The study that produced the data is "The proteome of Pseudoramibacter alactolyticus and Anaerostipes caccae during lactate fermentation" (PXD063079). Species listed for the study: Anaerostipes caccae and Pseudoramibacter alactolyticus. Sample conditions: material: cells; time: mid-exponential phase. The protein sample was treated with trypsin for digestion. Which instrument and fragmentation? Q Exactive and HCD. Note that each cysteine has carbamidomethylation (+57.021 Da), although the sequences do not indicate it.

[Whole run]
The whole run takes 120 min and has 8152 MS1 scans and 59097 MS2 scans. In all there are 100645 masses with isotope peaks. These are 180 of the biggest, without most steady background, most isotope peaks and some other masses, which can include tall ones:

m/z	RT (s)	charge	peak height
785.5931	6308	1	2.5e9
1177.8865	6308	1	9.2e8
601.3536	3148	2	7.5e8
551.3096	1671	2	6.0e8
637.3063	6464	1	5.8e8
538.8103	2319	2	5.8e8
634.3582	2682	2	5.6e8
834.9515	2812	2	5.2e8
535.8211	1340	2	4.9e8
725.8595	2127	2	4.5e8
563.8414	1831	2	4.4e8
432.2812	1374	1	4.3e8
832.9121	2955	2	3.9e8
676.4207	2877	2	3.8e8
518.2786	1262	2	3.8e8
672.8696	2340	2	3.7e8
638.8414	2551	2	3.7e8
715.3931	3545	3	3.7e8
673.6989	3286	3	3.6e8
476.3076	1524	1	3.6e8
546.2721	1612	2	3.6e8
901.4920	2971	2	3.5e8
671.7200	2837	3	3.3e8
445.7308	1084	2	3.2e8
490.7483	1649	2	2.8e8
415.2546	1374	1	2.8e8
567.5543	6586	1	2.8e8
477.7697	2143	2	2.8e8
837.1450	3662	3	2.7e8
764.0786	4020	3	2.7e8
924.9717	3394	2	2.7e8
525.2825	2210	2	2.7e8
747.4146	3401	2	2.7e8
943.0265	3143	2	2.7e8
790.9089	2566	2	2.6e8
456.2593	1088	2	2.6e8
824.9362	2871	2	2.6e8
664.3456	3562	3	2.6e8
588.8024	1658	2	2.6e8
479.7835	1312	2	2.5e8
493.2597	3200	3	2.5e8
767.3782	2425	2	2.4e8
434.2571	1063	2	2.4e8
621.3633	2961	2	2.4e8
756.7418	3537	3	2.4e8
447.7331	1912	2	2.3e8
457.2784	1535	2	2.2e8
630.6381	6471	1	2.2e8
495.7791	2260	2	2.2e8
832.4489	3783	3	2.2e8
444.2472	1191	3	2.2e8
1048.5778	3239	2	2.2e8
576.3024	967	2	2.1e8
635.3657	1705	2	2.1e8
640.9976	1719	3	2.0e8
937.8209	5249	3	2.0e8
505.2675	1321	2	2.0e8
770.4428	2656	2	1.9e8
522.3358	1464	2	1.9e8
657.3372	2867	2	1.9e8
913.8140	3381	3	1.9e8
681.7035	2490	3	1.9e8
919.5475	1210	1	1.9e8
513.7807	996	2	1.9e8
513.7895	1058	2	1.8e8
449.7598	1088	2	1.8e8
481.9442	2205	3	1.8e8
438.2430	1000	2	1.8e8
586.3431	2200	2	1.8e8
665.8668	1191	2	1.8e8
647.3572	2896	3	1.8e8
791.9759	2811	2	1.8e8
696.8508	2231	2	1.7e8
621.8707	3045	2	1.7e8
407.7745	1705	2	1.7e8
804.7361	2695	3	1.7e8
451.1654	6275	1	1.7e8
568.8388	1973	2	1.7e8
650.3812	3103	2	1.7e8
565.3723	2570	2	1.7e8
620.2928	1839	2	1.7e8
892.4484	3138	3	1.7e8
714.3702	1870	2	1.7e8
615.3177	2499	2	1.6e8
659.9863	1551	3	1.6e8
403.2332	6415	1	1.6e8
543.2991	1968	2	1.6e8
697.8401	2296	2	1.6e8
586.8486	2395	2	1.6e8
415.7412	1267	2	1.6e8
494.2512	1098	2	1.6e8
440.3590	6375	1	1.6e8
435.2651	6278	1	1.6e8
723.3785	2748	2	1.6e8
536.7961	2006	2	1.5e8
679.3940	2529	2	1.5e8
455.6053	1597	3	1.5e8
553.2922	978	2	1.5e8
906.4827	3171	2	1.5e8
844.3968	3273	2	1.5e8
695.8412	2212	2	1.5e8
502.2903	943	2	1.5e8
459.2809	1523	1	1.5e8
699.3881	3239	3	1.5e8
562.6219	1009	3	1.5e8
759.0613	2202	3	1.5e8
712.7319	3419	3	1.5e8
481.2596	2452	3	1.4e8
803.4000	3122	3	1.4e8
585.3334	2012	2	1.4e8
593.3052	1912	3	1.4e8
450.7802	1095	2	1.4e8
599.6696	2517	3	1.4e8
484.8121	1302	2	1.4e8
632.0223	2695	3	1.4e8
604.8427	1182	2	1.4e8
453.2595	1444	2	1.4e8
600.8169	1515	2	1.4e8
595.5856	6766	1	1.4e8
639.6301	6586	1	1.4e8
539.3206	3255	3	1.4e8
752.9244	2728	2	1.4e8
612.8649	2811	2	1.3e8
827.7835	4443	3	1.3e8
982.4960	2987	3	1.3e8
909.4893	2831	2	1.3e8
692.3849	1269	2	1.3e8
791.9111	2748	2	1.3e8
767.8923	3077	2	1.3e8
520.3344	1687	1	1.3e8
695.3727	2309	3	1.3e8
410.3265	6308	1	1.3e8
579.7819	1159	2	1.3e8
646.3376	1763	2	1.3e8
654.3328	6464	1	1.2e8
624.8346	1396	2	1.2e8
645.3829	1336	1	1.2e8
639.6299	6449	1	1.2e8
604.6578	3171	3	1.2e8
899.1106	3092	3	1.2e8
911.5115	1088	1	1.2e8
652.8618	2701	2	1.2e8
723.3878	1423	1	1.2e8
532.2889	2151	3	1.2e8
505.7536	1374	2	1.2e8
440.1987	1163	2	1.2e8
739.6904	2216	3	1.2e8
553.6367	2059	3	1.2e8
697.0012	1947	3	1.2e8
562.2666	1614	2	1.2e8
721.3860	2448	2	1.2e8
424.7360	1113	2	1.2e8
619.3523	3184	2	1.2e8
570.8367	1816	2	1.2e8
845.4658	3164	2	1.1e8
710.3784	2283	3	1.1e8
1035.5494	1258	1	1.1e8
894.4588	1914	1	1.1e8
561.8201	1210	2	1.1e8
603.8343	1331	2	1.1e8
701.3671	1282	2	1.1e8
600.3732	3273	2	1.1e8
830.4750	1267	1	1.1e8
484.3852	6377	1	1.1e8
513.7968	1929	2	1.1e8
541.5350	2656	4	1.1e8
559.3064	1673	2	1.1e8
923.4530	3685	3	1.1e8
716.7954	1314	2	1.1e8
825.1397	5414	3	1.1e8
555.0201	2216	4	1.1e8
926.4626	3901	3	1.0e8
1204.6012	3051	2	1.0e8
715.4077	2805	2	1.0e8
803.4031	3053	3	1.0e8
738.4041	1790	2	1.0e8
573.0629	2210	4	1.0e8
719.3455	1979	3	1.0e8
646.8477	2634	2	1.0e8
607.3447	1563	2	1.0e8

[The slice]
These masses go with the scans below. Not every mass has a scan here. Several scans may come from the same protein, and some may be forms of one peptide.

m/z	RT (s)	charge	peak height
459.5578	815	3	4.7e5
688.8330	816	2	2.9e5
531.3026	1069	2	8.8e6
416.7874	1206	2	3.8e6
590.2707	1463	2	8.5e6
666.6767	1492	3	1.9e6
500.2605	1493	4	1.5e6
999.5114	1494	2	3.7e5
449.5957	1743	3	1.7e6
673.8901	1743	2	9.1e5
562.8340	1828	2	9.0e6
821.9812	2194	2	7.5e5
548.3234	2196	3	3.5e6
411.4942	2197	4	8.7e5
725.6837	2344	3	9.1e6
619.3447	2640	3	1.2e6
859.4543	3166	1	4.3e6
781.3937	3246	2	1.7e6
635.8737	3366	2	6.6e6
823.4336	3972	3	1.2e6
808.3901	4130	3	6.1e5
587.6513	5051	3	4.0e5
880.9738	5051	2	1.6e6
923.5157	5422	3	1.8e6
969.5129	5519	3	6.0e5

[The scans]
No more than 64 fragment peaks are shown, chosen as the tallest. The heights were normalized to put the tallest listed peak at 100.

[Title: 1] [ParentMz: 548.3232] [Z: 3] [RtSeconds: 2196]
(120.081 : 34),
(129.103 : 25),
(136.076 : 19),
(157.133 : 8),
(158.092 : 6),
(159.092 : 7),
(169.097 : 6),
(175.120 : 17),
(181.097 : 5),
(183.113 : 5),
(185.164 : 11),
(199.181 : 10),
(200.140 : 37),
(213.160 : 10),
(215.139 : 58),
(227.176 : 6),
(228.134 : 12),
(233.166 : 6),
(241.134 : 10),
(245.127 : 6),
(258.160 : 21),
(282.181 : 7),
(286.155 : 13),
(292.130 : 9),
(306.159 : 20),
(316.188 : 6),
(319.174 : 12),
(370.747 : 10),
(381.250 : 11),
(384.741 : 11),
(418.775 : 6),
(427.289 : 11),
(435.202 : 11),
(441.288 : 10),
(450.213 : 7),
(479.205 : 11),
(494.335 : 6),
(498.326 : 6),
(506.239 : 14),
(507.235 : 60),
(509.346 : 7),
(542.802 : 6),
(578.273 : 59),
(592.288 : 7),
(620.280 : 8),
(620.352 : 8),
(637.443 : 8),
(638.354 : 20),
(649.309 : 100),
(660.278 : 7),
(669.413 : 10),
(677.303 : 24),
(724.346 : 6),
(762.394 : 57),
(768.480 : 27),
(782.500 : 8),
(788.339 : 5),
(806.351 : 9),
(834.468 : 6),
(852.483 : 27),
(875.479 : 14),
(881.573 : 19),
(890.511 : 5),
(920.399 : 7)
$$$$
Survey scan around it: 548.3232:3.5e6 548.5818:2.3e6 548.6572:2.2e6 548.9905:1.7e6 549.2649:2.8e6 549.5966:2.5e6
Candidates:
- MKKPALVILAAGMGSR [99%]
Matched peaks: 158.092 is y1-NH3, 169.097 is internal-PA, 175.120 is y1, 185.164 is internal-LV-CO, 199.181 is internal-IL-CO, 213.160 is internal-LV, 227.176 is internal-IL, 245.127 is y2-NH3, 282.181 is internal-PAL, 319.174 is y3, 381.250 is internal-PALV, 384.741 is b7++, 441.288 is b8++, 450.213 is y4, 494.335 is internal-PALVI, 507.235 is y5, 578.273 is y6, 649.309 is y7, 669.413 is b6, 762.394 is y8, 768.480 is b7, 875.479 is y9, 881.573 is b8
Likely also present: WVYQFNEGNAEMR (3+, m/z 548.58): 286.155 is b2, 306.159 is y2, 435.202 is y3, 506.239 is y4, 620.280 is y5, 677.303 is y6, 724.346 is b5, 806.351 is y7

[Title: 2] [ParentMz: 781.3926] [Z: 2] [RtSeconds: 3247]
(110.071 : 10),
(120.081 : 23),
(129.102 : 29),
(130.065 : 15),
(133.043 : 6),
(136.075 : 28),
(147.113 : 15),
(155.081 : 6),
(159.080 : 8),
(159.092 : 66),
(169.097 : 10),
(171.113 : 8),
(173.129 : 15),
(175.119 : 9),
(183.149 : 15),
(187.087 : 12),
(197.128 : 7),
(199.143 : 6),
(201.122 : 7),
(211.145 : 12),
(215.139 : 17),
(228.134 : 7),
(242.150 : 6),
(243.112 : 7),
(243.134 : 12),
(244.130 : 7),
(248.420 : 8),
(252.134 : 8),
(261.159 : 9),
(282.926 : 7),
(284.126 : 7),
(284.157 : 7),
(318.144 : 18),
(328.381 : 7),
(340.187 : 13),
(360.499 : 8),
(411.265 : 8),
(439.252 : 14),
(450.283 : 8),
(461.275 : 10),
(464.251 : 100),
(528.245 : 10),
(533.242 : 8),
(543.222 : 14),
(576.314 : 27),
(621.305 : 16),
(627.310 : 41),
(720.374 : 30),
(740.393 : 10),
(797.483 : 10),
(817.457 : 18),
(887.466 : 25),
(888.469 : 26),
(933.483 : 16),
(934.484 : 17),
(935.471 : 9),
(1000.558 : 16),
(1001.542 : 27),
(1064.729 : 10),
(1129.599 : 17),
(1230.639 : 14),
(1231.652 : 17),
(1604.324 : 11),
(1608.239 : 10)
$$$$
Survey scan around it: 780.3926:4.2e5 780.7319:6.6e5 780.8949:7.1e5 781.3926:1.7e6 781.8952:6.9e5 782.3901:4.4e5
Candidates:
- SGWTEIFIYPGYK via the M+1 peak [99%]
Matched peaks: 120.081 is imm. F, 129.102 is y1-H2O, 136.075 is imm. Y, 147.113 is y1, 159.092 is imm. W, 318.144 is internal-YPG, 464.251 is y4, 543.222 is b5-H2O, 627.310 is y5, 740.393 is y6, 887.466 is y7, 888.469 is y7 13C, 934.484 is b8, 1000.558 is y8, 1129.599 is y9, 1230.639 is y10, 1231.652 is y10 13C

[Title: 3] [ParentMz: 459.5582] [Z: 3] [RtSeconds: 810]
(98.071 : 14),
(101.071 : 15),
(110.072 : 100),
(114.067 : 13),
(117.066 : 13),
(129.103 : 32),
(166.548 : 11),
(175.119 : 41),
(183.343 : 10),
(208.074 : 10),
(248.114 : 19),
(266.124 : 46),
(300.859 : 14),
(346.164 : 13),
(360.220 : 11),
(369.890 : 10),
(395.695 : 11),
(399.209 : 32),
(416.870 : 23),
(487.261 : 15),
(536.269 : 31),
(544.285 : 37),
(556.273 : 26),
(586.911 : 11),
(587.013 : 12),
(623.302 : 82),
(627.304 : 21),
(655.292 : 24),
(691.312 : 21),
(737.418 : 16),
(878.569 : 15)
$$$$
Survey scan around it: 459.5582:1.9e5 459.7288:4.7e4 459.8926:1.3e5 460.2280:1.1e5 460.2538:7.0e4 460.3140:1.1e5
Candidates:
- GAHFGNAVSHSHR [99%]
Matched peaks: 101.071 is a2, 110.072 is imm. H, 175.119 is y1, 248.114 is b3-H2O, 266.124 is b3, 399.209 is y3, 416.870 is y11+++, 536.269 is y4, 556.273 is y10++, 623.302 is y5, 655.292 is b7

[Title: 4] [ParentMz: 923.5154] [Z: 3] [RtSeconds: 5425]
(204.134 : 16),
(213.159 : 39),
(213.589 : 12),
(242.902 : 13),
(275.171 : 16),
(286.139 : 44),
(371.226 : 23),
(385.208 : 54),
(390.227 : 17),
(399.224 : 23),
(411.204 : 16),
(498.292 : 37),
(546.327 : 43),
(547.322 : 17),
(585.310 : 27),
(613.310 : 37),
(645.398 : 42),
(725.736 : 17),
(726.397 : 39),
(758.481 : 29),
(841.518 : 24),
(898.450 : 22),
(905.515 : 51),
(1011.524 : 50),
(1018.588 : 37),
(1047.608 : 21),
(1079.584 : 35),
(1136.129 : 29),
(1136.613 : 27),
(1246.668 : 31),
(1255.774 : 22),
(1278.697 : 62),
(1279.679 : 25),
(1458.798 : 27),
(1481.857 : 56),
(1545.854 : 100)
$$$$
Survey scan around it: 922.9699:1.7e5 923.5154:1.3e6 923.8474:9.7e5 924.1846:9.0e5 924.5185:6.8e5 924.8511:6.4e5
Candidates:
- VIDGLITNFHLPESTLLM(ox)LVSALAGK [90%]
Matched peaks: 204.134 is y2, 213.159 is b2, 275.171 is y3, 286.139 is internal-IDG, 371.226 is y4-NH3, 385.208 is b4, 399.224 is internal-IDGL, 498.292 is b5, 546.327 is y6, 645.398 is y7, 758.481 is y8, 841.518 is y9-CH4SO, 905.515 is y9, 1018.588 is y10, 1079.584 is y20++, 1136.129 is y21++, 1278.697 is y24++, 1481.857 is y15-CH4SO, 1545.854 is y15

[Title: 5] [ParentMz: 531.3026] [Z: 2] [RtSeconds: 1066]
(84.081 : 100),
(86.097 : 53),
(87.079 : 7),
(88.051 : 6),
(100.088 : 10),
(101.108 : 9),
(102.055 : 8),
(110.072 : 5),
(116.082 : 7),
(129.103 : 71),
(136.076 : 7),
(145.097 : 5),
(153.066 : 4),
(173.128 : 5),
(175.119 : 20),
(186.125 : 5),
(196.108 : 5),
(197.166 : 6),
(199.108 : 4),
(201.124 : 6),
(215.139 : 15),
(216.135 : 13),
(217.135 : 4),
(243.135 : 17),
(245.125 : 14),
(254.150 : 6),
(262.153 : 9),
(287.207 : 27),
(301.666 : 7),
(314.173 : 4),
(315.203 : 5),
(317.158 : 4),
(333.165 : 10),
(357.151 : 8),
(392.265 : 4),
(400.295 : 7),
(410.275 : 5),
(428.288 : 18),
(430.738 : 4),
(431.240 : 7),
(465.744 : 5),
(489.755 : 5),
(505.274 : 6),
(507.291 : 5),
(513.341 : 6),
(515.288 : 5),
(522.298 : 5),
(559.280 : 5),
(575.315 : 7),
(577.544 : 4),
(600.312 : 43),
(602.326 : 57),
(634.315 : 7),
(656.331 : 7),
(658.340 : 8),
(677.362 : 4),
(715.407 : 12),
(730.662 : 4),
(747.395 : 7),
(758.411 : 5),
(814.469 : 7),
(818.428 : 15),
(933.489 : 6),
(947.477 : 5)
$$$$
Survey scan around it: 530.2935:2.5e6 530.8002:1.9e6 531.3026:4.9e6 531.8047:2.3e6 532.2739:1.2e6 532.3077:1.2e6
Candidates:
- KGDSLVSISR [60%]
Matched peaks: 84.081 is imm. K-NH3, 86.097 is imm. L/I, 101.108 is a1, 175.119 is y1, 186.125 is b2, 245.125 is y2-NH3, 262.153 is y2, 522.298 is precursor-H2O++, 933.489 is y9

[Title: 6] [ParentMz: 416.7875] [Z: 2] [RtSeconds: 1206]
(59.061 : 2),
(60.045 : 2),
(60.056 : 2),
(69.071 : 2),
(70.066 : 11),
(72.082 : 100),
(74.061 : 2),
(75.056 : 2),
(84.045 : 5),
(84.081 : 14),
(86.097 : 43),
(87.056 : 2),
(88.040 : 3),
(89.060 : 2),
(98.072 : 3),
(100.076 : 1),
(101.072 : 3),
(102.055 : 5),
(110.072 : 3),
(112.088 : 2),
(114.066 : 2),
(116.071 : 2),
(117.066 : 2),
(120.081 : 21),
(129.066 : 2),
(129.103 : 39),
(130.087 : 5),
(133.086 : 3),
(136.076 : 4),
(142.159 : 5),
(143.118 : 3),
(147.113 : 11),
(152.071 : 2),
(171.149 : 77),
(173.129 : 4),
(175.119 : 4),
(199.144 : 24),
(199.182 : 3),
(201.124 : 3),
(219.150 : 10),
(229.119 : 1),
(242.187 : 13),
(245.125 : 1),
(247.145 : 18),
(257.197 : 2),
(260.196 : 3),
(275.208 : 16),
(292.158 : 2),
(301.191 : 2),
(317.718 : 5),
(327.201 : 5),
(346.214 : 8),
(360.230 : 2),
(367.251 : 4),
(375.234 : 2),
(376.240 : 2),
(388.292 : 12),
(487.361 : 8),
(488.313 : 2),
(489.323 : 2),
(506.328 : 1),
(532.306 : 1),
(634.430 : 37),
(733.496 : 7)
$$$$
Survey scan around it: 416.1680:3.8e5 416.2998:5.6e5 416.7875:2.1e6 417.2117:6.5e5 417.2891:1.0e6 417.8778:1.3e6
Candidates:
- VVFVIKK [99%]
Matched peaks: 72.082 is imm. V, 84.081 is imm. K-NH3, 86.097 is imm. L/I, 120.081 is imm. F, 129.103 is y1-H2O, 130.087 is y1-NH3, 147.113 is y1, 171.149 is a2, 199.144 is b2, 219.150 is internal-VF-CO, 242.187 is internal-IK, 247.145 is internal-VF, 257.197 is y2-H2O, 275.208 is y2, 317.718 is y5++, 346.214 is b3, 360.230 is internal-FVI, 367.251 is y6++, 388.292 is y3, 487.361 is y4, 634.430 is y5, 733.496 is y6

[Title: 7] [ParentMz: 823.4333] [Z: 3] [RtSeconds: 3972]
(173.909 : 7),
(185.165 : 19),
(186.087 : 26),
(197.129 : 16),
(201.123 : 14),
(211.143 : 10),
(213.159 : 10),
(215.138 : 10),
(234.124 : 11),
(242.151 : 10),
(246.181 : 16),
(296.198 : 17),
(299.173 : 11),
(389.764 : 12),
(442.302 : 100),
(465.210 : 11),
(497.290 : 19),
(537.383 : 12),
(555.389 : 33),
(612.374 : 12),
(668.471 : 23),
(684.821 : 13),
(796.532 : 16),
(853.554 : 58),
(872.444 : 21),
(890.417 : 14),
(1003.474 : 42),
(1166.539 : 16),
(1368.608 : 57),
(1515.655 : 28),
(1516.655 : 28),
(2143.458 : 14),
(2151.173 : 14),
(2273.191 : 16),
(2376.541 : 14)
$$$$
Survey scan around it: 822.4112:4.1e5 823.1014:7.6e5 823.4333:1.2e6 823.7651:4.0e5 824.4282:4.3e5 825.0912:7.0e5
Candidates:
- LVFHPDYMYSDFVGQILPVVK via the M+1 peak [99%]
Matched peaks: 185.165 is a2, 186.087 is internal-GQ, 197.129 is internal-PV, 211.143 is internal-LP, 213.159 is b2, 242.151 is internal-QI, 246.181 is y2, 296.198 is internal-PVV, 299.173 is internal-GQI, 442.302 is y4, 497.290 is b4, 555.389 is y5, 668.471 is y6, 796.532 is y7, 853.554 is y8, 872.444 is b7, 1003.474 is b8, 1166.539 is b9, 1368.608 is b11, 1515.655 is b12, 1516.655 is b12 13C

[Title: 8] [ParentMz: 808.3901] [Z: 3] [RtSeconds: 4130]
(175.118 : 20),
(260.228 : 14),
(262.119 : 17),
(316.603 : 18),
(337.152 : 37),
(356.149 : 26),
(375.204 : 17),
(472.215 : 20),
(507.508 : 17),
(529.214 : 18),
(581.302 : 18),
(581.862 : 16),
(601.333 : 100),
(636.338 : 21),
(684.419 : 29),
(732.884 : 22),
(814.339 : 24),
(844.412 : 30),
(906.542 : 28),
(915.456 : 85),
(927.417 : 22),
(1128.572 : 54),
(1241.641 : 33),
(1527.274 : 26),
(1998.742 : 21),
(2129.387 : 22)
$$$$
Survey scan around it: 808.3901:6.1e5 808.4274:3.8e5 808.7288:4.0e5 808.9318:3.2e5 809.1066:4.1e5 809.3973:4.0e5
Candidates:
- TSDFTFDLPEELIAQDPLTDR [90%]
Matched peaks: 175.118 is y1, 356.149 is internal-PEE, 601.333 is y5, 814.339 is b7, 844.412 is y7, 915.456 is y8, 927.417 is b8

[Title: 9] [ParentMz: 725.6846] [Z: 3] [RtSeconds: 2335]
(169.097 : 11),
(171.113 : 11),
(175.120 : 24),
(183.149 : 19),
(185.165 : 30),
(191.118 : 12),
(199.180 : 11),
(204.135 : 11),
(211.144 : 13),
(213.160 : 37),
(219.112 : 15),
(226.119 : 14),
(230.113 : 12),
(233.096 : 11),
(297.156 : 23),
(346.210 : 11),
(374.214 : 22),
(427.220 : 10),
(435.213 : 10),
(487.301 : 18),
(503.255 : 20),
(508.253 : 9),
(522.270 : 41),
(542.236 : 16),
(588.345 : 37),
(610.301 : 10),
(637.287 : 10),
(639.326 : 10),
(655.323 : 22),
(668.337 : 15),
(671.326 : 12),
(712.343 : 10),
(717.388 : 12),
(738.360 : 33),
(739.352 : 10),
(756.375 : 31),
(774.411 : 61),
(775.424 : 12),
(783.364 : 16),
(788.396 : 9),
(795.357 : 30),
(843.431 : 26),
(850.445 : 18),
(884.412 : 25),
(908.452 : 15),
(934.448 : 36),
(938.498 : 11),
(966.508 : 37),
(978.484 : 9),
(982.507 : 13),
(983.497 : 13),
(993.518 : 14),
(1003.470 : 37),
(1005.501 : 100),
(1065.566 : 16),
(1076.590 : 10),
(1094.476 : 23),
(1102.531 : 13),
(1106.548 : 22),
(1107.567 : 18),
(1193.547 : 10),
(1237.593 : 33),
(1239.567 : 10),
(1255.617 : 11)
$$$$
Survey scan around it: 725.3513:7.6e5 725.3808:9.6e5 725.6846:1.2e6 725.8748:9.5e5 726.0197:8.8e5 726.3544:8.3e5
Candidates:
- FAMVGYHLGNTVTDSGYVSR via the M+1 peak [80%]
Matched peaks: 175.120 is y1, 191.118 is a2, 219.112 is b2, 668.337 is y6, 783.364 is y7, 884.412 is y8, 978.484 is y18++, 983.497 is y9, 1237.593 is y12-H2O

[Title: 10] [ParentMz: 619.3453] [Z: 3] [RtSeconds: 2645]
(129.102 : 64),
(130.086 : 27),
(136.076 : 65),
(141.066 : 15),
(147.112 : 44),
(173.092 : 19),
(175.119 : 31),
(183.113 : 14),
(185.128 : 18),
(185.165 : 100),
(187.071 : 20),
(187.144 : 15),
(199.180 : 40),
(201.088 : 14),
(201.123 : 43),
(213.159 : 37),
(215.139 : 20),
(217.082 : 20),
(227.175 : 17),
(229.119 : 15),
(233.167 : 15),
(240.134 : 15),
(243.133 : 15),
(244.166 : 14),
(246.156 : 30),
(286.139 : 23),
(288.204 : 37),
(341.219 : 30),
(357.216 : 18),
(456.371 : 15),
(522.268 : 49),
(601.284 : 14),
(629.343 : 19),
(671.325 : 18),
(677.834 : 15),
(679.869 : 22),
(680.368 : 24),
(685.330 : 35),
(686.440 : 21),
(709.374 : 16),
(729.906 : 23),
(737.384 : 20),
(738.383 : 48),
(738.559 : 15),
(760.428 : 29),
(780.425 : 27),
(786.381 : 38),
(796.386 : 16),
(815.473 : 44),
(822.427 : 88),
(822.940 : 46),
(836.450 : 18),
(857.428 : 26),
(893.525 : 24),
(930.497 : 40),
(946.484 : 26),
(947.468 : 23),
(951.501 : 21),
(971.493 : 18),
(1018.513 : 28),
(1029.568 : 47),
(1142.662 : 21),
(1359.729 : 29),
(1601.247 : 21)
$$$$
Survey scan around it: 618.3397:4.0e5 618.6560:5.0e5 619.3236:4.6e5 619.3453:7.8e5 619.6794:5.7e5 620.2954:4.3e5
Candidates:
- LVGEVTDIVDEGNRLVK [99%]
Matched peaks: 129.102 is y1-H2O, 130.086 is y1-NH3, 147.112 is y1, 185.165 is a2, 213.159 is b2, 286.139 is internal-VGE, 629.343 is y11++, 679.869 is y12++, 680.368 is y12++ 13C, 686.440 is y6, 815.473 is y7, 822.427 is y15++, 930.497 is y8, 1029.568 is y9, 1142.662 is y10

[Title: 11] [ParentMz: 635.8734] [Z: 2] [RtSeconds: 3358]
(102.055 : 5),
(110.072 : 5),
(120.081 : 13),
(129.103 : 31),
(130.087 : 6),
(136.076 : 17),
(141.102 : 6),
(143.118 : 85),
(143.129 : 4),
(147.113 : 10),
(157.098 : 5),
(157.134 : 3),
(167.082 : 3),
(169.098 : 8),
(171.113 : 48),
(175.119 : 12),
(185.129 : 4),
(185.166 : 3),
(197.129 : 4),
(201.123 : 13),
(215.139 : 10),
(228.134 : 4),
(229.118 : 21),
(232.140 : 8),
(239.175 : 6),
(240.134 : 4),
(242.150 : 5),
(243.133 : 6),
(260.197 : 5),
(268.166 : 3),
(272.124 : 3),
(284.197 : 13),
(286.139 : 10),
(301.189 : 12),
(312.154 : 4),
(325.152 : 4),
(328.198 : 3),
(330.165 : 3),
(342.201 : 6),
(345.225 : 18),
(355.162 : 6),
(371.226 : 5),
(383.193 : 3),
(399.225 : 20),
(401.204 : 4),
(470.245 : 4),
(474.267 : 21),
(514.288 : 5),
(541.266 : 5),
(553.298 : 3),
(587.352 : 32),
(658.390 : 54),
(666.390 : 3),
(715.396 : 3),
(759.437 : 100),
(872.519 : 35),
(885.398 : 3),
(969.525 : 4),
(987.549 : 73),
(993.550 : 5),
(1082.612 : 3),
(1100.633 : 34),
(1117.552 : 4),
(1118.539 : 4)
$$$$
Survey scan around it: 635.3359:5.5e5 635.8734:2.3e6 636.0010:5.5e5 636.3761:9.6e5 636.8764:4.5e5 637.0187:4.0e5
Candidates:
- GILDLTALELGR [99%]
Matched peaks: 102.055 is imm. E, 143.118 is a2, 157.134 is internal-AL-CO, 171.113 is b2, 175.119 is y1, 185.129 is internal-AL, 197.129 is internal-LT-H2O, 201.123 is internal-LD-CO, 215.139 is internal-LT, 229.118 is internal-LD, 232.140 is y2, 243.133 is internal-LE, 284.197 is b3, 312.154 is internal-DLT-H2O, 328.198 is y3-NH3, 330.165 is internal-DLT, 342.201 is internal-ILD, 345.225 is y3, 399.225 is b4, 401.204 is internal-DLTA, 474.267 is y4, 587.352 is y5, 658.390 is y6, 759.437 is y7, 872.519 is y8, 987.549 is y9, 1082.612 is y10-H2O, 1100.633 is y10

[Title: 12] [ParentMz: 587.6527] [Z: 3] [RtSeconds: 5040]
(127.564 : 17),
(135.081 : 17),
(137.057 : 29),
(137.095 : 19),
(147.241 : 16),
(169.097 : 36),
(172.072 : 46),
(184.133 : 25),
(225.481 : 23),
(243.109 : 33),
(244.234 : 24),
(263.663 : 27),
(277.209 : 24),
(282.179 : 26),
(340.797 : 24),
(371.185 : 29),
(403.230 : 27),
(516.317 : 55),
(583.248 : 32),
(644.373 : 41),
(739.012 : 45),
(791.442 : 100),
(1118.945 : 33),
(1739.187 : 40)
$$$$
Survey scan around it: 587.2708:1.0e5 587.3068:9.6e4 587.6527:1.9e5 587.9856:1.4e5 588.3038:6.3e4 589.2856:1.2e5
Candidates:
- GNAPAIFGEIFQLLDR [90%]
Matched peaks: 172.072 is b2, 243.109 is b3, 282.179 is internal-PAI, 403.230 is y3, 516.317 is y4, 644.373 is y5, 791.442 is y6

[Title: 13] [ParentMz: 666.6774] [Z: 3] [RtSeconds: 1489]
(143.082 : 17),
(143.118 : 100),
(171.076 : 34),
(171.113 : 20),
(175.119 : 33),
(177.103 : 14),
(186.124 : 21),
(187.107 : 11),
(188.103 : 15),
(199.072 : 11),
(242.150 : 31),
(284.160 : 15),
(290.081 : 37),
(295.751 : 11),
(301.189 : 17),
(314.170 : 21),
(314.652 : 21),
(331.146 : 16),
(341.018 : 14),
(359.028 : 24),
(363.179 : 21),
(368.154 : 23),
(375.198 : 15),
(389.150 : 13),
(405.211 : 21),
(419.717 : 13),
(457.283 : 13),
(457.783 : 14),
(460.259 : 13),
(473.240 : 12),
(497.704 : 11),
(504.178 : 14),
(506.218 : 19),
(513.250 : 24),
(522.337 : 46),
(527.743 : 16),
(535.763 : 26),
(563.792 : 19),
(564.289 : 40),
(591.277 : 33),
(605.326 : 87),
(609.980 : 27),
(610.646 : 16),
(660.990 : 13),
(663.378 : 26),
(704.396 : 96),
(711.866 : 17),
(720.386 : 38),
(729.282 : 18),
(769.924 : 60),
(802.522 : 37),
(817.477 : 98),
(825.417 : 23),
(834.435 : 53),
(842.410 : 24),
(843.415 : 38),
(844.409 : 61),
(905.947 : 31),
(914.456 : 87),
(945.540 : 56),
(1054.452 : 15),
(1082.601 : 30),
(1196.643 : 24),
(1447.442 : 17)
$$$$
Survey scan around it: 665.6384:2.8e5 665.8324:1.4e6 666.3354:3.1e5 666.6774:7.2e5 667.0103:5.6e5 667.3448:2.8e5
Candidates:
- GICEVDKNHQLVSITER [99%]
Matched peaks: 143.118 is a2, 171.113 is b2, 175.119 is y1, 187.107 is internal-VS, 242.150 is internal-QL, 290.081 is internal-CE, 331.146 is b3, 389.150 is internal-CEV, 405.211 is y3, 504.178 is internal-CEVD, 591.277 is b10++, 605.326 is y5, 660.990 is precursor-NH3+++, 704.396 is y6, 711.866 is y12-NH3++, 720.386 is y12++, 769.924 is y13++, 817.477 is y7, 834.435 is y14++, 905.947 is y15-NH3++, 914.456 is y15++, 945.540 is y8, 1082.601 is y9, 1196.643 is y10

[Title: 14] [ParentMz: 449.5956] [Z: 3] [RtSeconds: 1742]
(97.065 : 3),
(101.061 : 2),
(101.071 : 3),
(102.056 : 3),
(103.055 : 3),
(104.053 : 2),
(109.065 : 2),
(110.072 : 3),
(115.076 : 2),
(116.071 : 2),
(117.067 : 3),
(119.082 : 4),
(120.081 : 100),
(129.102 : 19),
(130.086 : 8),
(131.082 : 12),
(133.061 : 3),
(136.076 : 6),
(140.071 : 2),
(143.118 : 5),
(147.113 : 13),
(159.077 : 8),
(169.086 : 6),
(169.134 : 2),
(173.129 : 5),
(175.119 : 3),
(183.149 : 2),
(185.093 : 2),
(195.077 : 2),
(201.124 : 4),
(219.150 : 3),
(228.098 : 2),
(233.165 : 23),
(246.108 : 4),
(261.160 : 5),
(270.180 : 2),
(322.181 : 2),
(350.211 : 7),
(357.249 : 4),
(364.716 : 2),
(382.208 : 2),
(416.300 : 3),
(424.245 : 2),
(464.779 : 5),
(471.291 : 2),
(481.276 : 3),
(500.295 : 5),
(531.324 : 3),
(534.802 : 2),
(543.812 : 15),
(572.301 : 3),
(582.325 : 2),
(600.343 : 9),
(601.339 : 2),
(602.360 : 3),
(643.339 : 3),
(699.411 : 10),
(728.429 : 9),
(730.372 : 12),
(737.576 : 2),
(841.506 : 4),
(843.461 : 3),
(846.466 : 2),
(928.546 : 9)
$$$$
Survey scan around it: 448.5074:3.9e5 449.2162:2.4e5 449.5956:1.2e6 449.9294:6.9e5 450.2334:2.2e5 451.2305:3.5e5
Candidates:
- FLSASLKENPLK [99%]
Matched peaks: 102.056 is imm. E, 120.081 is imm. F, 129.102 is y1-H2O, 130.086 is y1-NH3, 131.082 is internal-SA-CO, 147.113 is y1, 159.077 is internal-SA, 173.129 is internal-LS-CO, 201.124 is internal-LS, 228.098 is internal-SAS-H2O, 233.165 is a2, 246.108 is internal-SAS, 261.160 is b2, 357.249 is y3, 364.716 is y6++, 464.779 is y8++, 471.291 is y4, 500.295 is y9++, 534.802 is y10-H2O++, 543.812 is y10++, 582.325 is y5-H2O, 601.339 is b6-H2O, 728.429 is y6, 841.506 is y7, 928.546 is y8

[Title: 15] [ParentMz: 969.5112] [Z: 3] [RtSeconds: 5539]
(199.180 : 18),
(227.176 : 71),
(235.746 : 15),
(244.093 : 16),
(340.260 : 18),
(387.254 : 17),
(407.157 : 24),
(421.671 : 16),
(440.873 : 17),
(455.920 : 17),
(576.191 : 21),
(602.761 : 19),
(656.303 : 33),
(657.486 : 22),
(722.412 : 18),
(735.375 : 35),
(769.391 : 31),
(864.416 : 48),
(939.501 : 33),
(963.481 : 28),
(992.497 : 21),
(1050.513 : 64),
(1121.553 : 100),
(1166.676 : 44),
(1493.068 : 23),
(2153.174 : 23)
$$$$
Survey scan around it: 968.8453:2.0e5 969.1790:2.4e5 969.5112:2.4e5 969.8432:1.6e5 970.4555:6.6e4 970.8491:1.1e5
Candidates: unassigned

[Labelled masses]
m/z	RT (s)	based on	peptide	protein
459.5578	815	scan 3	GAHFGNAVSHSHR	rpmB
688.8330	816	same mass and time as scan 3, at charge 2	GAHFGNAVSHSHR	rpmB
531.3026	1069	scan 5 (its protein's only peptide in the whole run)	KGDSLVSISR (uncertain)	LysM domain protein (B0MG48), if the peptide is right (rests on one peptide)
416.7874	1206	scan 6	VVFVIKK	Nucleotidyl transferase domain-containing protein (B0MB92)
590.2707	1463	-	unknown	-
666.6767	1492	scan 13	GICEVDKNHQLVSITER	Nucleotidyl transferase domain-containing protein (B0MB92)
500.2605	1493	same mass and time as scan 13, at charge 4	GICEVDKNHQLVSITER	Nucleotidyl transferase domain-containing protein (B0MB92)
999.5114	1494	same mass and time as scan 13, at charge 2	GICEVDKNHQLVSITER	Nucleotidyl transferase domain-containing protein (B0MB92)
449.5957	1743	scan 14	FLSASLKENPLK	Nucleotidyl transferase domain-containing protein (B0MB92)
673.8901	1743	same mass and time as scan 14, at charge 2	FLSASLKENPLK	Nucleotidyl transferase domain-containing protein (B0MB92)
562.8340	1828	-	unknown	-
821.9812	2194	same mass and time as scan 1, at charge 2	MKKPALVILAAGMGSR	Nucleotidyl transferase domain-containing protein (B0MB92)
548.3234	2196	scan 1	MKKPALVILAAGMGSR	Nucleotidyl transferase domain-containing protein (B0MB92)
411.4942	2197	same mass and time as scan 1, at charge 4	MKKPALVILAAGMGSR	Nucleotidyl transferase domain-containing protein (B0MB92)
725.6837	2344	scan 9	FAMVGYHLGNTVTDSGYVSR via the M+1 peak (uncertain)	Nucleotidyl transferase domain-containing protein (B0MB92), if the peptide is right
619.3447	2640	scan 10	LVGEVTDIVDEGNRLVK	queA
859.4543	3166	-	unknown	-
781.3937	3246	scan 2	SGWTEIFIYPGYK via the M+1 peak	queA
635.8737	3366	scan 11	GILDLTALELGR	gatA
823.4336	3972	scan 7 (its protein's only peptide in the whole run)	LVFHPDYMYSDFVGQILPVVK via the M+1 peak	ATPase family associated with various cellular activities (AAA) (B0MB40) (rests on one peptide)
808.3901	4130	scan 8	TSDFTFDLPEELIAQDPLTDR	queA
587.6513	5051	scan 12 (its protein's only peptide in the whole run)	GNAPAIFGEIFQLLDR	ATPase family associated with various cellular activities (AAA) (B0MB40) (rests on one peptide)
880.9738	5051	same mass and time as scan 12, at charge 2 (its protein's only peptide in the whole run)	GNAPAIFGEIFQLLDR	ATPase family associated with various cellular activities (AAA) (B0MB40) (rests on one peptide)
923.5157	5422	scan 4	VIDGLITNFHLPESTLLM(ox)LVSALAGK	queA
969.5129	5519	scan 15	unknown	-

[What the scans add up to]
- Scans 1, 6, 13 and 14: 4 peptides of Nucleotidyl transferase domain-containing protein (ANACAC_00819, B0MB92, Anaerostipes caccae). These scans cover residues 1-16, 49-55, 168-184 and 235-246 of its 304 residues. Scan 9 may belong here too.
- Scans 2, 4, 8 and 10: 4 peptides of S-adenosylmethionine:tRNA ribosyltransferase-isomerase (queA, B0MJ32, Anaerostipes caccae). These scans cover residues 19-39, 131-147, 290-302 and 305-330 of its 357 residues.
- Scans 7 and 12: 2 peptides of ATPase family associated with various cellular activities (AAA) (ANACAC_00766, B0MB40, Anaerostipes caccae). These scans cover residues 258-278 and 321-336 of its 557 residues.